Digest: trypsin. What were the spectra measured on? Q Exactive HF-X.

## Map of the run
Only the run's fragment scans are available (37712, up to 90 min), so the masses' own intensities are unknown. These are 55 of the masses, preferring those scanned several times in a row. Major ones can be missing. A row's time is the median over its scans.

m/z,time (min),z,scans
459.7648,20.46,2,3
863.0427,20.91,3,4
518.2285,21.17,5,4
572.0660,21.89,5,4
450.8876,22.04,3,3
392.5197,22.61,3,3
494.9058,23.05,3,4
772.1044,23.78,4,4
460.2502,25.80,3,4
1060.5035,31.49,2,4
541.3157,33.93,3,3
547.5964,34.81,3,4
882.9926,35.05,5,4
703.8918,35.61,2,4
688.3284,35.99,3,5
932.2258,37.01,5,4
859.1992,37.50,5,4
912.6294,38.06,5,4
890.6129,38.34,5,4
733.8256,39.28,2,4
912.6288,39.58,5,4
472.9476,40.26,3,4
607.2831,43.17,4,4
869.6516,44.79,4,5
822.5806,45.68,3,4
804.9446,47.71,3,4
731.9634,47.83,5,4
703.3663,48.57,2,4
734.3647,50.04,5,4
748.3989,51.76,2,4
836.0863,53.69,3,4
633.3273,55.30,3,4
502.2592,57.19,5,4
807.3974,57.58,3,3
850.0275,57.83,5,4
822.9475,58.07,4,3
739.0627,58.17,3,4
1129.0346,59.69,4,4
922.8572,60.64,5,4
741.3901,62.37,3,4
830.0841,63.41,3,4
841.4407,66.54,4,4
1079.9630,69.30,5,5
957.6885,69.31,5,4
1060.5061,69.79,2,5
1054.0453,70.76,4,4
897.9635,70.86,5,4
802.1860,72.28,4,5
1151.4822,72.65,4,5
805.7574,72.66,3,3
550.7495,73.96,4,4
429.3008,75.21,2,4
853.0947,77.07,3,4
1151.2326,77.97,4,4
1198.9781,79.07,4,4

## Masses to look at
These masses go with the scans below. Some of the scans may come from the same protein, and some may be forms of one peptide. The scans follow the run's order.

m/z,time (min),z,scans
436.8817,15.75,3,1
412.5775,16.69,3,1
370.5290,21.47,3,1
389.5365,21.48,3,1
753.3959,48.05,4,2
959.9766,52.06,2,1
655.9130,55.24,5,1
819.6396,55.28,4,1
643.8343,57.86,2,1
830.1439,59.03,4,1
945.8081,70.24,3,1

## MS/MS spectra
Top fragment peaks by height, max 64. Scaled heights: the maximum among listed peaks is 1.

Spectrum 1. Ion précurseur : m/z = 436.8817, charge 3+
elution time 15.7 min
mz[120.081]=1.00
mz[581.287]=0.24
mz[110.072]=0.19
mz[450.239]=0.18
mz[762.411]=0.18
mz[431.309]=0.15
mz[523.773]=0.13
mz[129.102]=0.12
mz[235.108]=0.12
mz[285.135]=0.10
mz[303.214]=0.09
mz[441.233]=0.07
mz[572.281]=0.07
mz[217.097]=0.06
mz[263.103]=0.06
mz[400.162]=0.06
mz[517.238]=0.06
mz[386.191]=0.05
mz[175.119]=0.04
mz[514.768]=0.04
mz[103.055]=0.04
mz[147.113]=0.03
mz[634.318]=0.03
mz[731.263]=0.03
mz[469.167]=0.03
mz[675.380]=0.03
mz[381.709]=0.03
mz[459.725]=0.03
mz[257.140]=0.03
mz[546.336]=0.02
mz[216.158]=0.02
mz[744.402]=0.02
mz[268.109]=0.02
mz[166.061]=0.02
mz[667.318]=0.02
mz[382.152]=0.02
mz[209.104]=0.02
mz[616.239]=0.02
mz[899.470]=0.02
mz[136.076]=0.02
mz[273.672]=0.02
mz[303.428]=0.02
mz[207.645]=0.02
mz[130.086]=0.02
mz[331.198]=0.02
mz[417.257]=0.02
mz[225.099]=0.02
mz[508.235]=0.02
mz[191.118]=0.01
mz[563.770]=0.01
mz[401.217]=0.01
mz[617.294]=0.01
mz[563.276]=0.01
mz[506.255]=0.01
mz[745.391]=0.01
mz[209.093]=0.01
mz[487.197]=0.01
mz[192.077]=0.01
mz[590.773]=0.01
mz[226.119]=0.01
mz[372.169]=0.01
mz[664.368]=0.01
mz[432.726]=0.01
Explained peaks:
- 110.072: Imm-H
- 120.081: Imm-F
- 129.102: y1-H2O
- 130.086: y1-NH3
- 147.113: y1
- 207.645: y3-NH3^2+
- 216.158: y3^2+
- 225.099: int. HS
- 235.108: a2
- 257.140: int. FH-CO
- 263.103: b2
- 273.672: y4^2+
- 285.135: int. FH
- 303.214: y2
- 372.169: int. FHS
- 381.709: y6^2+
- 382.152: b6^2+
- 400.162: int. DFH
- 431.309: y3
- 441.233: y7-H2O^2+
- 450.239: y7^2+
- 469.167: int. HSED
- 487.197: int. DFHS
- 514.768: y8-H2O^2+
- 523.773: y8^2+
- 546.336: y4
- 572.281: y9-H2O^2+
- 581.287: y9^2+
- 675.380: y5
- 744.402: y6-H2O
- 745.391: y6-NH3
- 762.411: y6
- 899.470: y7
Peptide: FDFHSEDKRK (0.99)

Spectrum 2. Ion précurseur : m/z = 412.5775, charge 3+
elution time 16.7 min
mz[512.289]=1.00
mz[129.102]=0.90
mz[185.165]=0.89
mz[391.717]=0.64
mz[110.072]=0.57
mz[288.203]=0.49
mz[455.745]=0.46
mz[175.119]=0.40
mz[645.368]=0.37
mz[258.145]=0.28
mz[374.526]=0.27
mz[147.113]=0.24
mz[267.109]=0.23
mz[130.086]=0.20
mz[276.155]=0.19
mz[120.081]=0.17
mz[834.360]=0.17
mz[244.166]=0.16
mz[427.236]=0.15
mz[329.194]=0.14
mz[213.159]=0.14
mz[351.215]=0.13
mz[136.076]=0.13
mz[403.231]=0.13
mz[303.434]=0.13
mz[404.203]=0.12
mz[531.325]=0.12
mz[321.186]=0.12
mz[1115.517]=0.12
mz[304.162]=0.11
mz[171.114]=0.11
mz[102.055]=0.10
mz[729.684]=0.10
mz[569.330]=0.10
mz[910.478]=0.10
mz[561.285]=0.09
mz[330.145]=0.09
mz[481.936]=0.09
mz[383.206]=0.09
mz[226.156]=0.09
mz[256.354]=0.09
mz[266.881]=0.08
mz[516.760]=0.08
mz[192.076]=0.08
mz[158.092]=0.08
Explained peaks:
- 102.055: Imm-E
- 110.072: Imm-H
- 158.092: y1-NH3
- 171.114: int. LG
- 175.119: y1
- 185.165: a2
- 213.159: b2
- 258.145: int. EK
- 383.206: y6-NH3^2+
- 391.717: y6^2+
- 427.236: y7^2+
- 455.745: y8^2+
- 512.289: y9^2+
- 531.325: y4
- 645.368: y5
- 910.478: y8
Peptide: VILGAHNEKVR (0.98)

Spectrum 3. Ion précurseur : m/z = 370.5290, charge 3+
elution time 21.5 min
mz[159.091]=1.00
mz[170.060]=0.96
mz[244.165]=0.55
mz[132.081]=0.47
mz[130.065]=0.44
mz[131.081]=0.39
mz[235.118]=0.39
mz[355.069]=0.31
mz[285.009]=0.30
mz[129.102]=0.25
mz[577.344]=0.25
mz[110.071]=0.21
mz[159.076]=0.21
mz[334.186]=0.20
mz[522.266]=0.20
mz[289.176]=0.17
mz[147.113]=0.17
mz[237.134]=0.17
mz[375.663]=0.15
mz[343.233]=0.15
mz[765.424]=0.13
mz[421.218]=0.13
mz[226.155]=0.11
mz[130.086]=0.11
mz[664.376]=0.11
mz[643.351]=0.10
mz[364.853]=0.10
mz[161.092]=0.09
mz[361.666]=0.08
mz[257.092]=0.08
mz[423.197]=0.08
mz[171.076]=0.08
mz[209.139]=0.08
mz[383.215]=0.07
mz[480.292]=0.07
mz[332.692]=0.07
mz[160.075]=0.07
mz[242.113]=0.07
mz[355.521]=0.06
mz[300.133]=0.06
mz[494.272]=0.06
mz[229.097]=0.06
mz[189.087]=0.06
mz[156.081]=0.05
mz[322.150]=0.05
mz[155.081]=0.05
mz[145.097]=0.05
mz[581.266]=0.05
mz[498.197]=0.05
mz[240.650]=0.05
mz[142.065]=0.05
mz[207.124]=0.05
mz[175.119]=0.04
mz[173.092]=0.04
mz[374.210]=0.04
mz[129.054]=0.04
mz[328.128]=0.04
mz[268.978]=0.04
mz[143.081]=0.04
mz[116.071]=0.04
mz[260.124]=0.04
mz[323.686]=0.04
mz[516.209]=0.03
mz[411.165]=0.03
Explained peaks:
- 110.071: Imm-H
- 129.102: y1-H2O
- 130.086: y1-NH3
- 147.113: y1
- 159.091: Imm-W
- 226.155: y2-H2O
- 240.650: y4^2+
- 242.113: int. SAT-H2O
- 244.165: y2
- 260.124: int. SAT
- 289.176: y5^2+
- 322.150: int. SPH
- 323.686: y6-H2O^2+
- 332.692: y6^2+
- 334.186: int. PHV
- 343.233: y3
- 364.853: precursor-NH3^3+
- 374.210: y7-H2O^2+
- 383.215: y7^2+
- 421.218: int. SPHV
- 423.197: int. TSPH
- 480.292: y4
- 577.344: y5
- 664.376: y6
- 765.424: y7
Peptide: WSATSPHVPK (0.99)

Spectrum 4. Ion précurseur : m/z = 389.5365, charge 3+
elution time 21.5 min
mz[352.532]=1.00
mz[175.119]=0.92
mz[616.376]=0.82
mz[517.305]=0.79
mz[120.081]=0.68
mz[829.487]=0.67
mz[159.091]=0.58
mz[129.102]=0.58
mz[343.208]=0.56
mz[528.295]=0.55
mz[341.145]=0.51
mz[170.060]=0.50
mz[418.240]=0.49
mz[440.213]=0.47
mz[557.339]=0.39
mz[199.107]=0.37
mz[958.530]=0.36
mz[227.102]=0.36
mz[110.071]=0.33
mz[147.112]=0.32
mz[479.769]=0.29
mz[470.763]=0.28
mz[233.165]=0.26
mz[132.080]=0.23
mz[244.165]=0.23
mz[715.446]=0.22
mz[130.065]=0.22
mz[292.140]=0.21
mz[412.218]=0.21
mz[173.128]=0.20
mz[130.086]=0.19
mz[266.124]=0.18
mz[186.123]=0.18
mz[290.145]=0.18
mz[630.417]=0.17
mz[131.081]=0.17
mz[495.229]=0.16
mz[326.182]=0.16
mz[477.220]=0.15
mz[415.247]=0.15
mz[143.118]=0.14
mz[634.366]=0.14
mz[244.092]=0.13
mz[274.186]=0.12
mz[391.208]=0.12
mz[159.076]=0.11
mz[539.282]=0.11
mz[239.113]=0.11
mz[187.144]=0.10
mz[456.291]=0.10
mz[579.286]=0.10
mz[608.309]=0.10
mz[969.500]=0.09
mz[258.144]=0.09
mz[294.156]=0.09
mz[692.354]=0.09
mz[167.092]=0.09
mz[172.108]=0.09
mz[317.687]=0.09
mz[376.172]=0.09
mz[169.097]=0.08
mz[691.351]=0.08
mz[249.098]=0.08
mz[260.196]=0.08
Explained peaks:
- 110.071: Imm-H
- 129.102: y1-H2O
- 130.086: y1-NH3
- 147.112: y1
- 159.091: Imm-W
- 244.165: y2
- 317.687: y5^2+
- 634.366: y5
Peptide: WSATSPH[Carbamidomethyl]VPK (0.40)

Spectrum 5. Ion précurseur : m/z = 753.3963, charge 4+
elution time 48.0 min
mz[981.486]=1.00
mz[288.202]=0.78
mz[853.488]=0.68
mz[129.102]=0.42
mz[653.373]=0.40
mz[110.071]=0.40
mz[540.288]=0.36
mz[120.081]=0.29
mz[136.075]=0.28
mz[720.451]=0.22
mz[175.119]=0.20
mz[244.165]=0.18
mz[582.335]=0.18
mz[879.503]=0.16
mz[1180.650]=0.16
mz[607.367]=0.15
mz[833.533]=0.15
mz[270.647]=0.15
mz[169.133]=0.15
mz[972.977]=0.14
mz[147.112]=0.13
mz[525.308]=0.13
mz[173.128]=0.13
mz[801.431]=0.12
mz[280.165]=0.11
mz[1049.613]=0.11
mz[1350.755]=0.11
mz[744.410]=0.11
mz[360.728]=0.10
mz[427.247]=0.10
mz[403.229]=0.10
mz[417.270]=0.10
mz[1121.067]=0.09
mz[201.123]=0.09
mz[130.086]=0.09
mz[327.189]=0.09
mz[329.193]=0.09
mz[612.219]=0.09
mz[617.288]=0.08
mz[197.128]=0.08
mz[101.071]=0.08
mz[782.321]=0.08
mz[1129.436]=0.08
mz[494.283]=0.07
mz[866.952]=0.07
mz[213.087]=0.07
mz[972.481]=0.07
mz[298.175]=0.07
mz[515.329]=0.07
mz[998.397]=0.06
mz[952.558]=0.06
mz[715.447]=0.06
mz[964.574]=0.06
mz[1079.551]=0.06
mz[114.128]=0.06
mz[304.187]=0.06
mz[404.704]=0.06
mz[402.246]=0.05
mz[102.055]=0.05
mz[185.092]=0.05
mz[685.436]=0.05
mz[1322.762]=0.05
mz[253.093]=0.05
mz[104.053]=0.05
Explained peaks:
- 104.053: Imm-M
- 110.071: Imm-H
- 169.133: int. PV-CO
- 173.128: int. VT-CO
- 175.119: y1
- 185.092: int. DP-CO
- 197.128: int. PV
- 201.123: int. VT
- 213.087: int. DP
- 253.093: int. HD
- 270.647: y4^2+
- 280.165: int. PVT-H2O
- 288.202: y2
- 298.175: int. PVT
- 304.187: b5^2+
- 327.189: y5^2+
- 360.728: b6^2+
- 403.229: y3
- 417.270: b7^2+
- 427.247: y7^2+
- 494.283: b4
- 525.308: y9^2+
- 540.288: y4
- 607.367: b5
- 653.373: y5
- 720.451: b6
- 744.410: b13^2+
- 801.431: b14^2+
- 833.533: b7
- 853.488: y7
- 866.952: b15^2+
- 952.558: y8
- 964.574: b8
- 972.481: b18-H2O^2+
- 972.977: b18-NH3^2+
- 981.486: b18^2+
- 1049.613: y9
- 1079.551: b20^2+
- 1121.067: b21-H2O^2+
- 1180.650: b10
- 1322.762: a12
- 1350.755: b12
Peptide: TRHVIIIMTDGLHNMGGDPVTVIHDIR (0.99)

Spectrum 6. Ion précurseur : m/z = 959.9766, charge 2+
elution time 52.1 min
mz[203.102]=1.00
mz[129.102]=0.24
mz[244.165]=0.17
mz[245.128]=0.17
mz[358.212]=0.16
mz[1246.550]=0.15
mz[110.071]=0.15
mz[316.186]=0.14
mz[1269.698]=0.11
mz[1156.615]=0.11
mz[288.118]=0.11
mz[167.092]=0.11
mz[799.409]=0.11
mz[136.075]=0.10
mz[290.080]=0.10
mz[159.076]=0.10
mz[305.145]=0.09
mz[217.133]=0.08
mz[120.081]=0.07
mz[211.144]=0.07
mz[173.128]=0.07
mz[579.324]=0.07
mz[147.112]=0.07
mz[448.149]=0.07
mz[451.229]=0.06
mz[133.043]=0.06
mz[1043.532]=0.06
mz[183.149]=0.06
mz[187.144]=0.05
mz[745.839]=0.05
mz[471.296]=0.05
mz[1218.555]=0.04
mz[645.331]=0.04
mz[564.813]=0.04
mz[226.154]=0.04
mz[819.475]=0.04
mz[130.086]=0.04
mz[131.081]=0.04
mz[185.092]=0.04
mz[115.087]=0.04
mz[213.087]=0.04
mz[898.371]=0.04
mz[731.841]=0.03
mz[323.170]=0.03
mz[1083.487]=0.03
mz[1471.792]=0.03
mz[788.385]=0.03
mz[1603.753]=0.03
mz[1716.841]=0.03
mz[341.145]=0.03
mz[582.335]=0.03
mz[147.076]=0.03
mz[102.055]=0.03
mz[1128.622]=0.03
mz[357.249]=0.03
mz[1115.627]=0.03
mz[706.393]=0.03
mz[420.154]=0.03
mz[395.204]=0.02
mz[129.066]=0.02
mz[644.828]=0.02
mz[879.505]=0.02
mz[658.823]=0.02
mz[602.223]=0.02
Explained peaks:
- 102.055: Imm-E
- 120.081: Imm-F
- 131.081: a2
- 133.043: Imm-C(cam)
- 136.075: Imm-Y
- 159.076: b2
- 183.149: int. LP-CO
- 185.092: y2-H2O
- 203.102: y2
- 211.144: int. LP
- 217.133: int. PF-CO
- 245.128: int. PF
- 288.118: b3
- 290.080: int. EC[Carbamidomethyl]
- 316.186: y3
- 323.170: int. PGPA
- 358.212: int. PFI
- 420.154: a4
- 448.149: b4
- 451.229: int. PGPAQ
- 471.296: int. PFIL
- 579.324: int. PGPAQK
- 602.223: b6
- 645.331: int. PAQKGY
- 745.839: b14^2+
- 898.371: b9
- 1083.487: b11
- 1218.555: a12
- 1246.550: b12
- 1471.792: y14
- 1603.753: b15
- 1716.841: b16
Peptide: SAEC[Carbamidomethyl]PGPAQKGYPFILPS (0.99)

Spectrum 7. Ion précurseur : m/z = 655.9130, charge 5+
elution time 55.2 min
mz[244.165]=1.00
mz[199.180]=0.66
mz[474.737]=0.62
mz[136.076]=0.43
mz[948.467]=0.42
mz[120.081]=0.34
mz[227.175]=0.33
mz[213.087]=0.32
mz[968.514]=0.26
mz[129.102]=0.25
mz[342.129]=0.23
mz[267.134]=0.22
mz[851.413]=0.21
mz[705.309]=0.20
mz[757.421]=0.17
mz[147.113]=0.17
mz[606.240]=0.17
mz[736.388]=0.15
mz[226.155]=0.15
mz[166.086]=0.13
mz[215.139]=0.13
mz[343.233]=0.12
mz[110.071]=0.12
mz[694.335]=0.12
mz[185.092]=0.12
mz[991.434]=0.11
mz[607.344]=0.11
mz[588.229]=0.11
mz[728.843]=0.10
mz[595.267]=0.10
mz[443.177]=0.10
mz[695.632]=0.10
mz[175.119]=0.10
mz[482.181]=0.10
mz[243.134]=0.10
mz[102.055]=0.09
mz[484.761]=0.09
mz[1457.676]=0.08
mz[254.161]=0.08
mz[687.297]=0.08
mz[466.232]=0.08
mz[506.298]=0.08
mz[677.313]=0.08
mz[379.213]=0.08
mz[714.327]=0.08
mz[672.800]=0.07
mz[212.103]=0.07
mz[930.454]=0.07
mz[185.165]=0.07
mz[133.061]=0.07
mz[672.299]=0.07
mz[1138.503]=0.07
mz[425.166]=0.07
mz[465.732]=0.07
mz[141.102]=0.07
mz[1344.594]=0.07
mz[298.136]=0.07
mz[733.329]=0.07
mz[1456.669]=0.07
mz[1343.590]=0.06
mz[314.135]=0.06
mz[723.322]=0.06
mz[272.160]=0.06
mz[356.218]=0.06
Explained peaks:
- 102.055: Imm-E
- 110.071: Imm-H
- 120.081: Imm-F
- 136.076: Imm-Y
- 175.119: y1
- 298.136: b5^2+
- 482.181: b4
- 595.267: b5
- 694.335: b6
- 695.632: y17^3+
- 733.329: y18^3+
- 991.434: y7
- 1138.503: y8
Peptide: C[Carbamidomethyl]SPHLVLSALLSDNHSATYAFSENHYWR (0.90)

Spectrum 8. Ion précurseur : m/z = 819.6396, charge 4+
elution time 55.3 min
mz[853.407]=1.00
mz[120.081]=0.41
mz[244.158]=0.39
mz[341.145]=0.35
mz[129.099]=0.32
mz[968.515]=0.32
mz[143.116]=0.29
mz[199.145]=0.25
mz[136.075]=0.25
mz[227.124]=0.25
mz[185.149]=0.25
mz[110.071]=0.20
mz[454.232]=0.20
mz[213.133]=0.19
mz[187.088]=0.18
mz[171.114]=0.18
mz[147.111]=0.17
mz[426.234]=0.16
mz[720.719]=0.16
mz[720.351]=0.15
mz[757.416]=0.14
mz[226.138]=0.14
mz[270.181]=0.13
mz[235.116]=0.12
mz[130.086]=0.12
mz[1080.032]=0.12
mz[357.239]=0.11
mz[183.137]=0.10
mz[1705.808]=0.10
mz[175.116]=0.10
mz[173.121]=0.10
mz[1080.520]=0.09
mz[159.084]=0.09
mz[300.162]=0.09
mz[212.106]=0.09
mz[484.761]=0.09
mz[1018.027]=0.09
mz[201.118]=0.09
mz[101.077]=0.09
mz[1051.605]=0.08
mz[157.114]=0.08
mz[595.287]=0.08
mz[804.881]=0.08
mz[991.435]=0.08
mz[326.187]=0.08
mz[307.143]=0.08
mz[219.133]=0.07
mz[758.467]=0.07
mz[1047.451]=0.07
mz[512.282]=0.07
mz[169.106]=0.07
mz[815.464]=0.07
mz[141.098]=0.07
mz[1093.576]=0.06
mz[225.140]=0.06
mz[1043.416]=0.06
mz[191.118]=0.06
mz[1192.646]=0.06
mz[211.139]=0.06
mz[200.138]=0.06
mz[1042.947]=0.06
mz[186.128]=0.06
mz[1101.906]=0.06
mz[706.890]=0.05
Explained peaks:
- 110.071: Imm-H
- 120.081: Imm-F
- 136.075: Imm-Y
- 175.116: y1
- 991.435: y7
- 1042.947: y17^2+
Peptide: C[Carbamidomethyl]SPHLVLSALLSDNHSATYAFSENHYWR (0.60)

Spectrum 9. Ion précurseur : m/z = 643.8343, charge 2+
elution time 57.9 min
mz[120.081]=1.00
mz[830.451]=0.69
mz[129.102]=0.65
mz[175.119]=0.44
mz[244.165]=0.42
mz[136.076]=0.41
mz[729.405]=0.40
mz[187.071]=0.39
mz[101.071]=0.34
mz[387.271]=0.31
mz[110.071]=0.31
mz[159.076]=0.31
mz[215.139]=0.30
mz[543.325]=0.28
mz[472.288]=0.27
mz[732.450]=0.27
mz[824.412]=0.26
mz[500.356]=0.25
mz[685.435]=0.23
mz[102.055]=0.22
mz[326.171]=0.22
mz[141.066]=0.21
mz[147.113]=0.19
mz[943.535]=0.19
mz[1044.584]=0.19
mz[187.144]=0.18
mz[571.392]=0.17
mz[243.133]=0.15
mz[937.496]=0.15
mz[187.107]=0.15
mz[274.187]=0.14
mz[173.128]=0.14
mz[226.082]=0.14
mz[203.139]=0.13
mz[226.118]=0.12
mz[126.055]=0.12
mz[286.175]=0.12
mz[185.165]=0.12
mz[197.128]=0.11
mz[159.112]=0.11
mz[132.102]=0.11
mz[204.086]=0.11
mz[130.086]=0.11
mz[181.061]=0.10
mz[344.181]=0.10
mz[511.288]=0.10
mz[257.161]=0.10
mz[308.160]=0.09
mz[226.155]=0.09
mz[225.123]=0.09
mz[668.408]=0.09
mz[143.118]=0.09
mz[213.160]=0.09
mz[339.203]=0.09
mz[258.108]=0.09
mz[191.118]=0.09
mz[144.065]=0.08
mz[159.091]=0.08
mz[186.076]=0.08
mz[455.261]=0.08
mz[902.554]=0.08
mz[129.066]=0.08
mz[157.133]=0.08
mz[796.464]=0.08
Explained peaks:
- 101.071: Imm-Q
- 102.055: Imm-E
- 132.102: y1
- 203.139: y2
- 286.175: y3-CH4SO
- 511.288: b5
- 824.412: b8
- 937.496: b9
Peptide: APQLTSPELM[Oxidation]AL (0.70)

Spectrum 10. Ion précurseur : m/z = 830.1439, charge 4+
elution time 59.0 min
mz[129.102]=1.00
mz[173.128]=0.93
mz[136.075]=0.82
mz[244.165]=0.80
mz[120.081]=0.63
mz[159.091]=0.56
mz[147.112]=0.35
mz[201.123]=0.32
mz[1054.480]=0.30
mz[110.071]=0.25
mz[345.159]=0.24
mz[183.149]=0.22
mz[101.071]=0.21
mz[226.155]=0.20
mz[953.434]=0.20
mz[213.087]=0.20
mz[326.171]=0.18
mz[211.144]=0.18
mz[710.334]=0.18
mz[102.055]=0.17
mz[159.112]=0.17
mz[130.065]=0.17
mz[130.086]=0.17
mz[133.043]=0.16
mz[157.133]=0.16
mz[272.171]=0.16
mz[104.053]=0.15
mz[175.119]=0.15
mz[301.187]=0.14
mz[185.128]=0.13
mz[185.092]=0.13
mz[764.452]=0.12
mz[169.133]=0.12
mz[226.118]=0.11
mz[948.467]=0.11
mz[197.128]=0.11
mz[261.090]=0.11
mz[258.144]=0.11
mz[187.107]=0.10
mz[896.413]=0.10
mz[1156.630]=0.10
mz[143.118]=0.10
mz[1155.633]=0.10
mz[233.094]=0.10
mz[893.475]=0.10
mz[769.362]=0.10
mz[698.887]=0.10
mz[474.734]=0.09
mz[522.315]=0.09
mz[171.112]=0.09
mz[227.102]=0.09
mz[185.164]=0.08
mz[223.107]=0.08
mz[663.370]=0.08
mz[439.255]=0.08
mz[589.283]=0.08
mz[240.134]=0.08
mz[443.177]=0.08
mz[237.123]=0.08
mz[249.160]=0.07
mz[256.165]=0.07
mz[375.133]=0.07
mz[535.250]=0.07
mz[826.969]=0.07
Explained peaks:
- 102.055: Imm-E
- 120.081: Imm-F
- 129.102: y1-H2O
- 130.086: y1-NH3
- 133.043: Imm-C(cam)
- 136.075: Imm-Y
- 147.112: y1
- 157.133: a2
- 159.091: Imm-W
- 185.128: b2
- 258.144: y2-H2O
- 345.159: b3
- 710.334: y6
- 896.413: y7
- 953.434: y8
- 1054.480: y9
Peptide: AIC[Carbamidomethyl]LPSKDDTKPVYTDC[Carbamidomethyl]WITGWGFTEEK (0.90)

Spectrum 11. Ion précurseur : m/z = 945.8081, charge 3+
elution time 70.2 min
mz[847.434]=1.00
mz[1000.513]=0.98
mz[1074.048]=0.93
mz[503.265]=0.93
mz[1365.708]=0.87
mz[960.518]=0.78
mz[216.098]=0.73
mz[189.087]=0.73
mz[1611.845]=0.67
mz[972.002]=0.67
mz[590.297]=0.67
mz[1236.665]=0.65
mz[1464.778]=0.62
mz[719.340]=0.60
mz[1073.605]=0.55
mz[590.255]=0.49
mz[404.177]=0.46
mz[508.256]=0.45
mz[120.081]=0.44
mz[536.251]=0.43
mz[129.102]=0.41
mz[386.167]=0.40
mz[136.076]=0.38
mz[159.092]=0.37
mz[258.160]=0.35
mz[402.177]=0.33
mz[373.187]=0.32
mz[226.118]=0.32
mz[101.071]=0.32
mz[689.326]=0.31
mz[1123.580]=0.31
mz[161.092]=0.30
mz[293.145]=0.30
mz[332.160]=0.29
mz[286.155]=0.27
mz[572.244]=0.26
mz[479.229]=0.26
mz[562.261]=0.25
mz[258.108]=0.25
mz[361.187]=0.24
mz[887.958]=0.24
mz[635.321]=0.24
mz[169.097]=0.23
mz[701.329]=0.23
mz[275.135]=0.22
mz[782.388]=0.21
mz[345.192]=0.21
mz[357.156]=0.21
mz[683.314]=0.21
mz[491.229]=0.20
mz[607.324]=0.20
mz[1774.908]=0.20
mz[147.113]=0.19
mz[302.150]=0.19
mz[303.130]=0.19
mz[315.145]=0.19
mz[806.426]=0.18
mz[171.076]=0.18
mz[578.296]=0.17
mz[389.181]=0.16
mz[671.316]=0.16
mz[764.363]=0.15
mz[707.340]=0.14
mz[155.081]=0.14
Explained peaks:
- 101.071: Imm-Q
- 120.081: Imm-F
- 129.102: y1-H2O
- 136.076: Imm-Y
- 147.113: y1
- 155.081: int. GP
- 159.092: Imm-W
- 161.092: a2
- 169.097: int. PA
- 171.076: b2-H2O
- 189.087: b2
- 216.098: int. SQ
- 226.118: int. GPA
- 258.108: b3-H2O
- 258.160: int. WV-CO
- 286.155: int. WV
- 302.150: int. FGP
- 303.130: int. SSQ
- 315.145: int. QW
- 332.160: int. PAY
- 357.156: int. PC[Carbamidomethyl]V
- 373.187: int. FGPA
- 386.167: b4-H2O
- 389.181: y3-NH3
- 402.177: int. SQW
- 404.177: b4
- 479.229: int. PAYF
- 503.265: y4
- 562.261: a5
- 572.244: b5-H2O
- 578.296: int. PAYFV
- 590.255: b5
- 590.297: y5
- 671.316: b6-H2O
- 689.326: b6
- 701.329: y6-H2O
- 707.340: int. PAYFVE
- 719.340: y6
- 806.426: y13^2+
- 847.434: y7
- 887.958: y14^2+
- 960.518: y8
- 972.002: y16^2+
- 1000.513: y17^2+
- 1073.605: y9
- 1074.048: y18^2+
- 1236.665: y10
- 1365.708: y11
- 1464.778: y12
- 1611.845: y13
- 1774.908: y14
Peptide: TSSQWVFGPAYFVEYLIKESPC[Carbamidomethyl]VK (0.99)

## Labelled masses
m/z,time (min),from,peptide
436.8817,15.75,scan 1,FDFHSEDKRK
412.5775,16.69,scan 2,VILGAHNEKVR
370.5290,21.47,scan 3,WSATSPHVPK
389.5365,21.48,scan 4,WSATSPH[Carbamidomethyl]VPK (only a guess)
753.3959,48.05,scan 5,TRHVIIIMTDGLHNMGGDPVTVIHDIR
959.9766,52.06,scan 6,SAEC[Carbamidomethyl]PGPAQKGYPFILPS
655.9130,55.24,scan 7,C[Carbamidomethyl]SPHLVLSALLSDNHSATYAFSENHYWR
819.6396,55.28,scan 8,C[Carbamidomethyl]SPHLVLSALLSDNHSATYAFSENHYWR (uncertain)
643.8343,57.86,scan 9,APQLTSPELM[Oxidation]AL (uncertain)
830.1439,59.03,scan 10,AIC[Carbamidomethyl]LPSKDDTKPVYTDC[Carbamidomethyl]WITGWGFTEEK
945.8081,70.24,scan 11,TSSQWVFGPAYFVEYLIKESPC[Carbamidomethyl]VK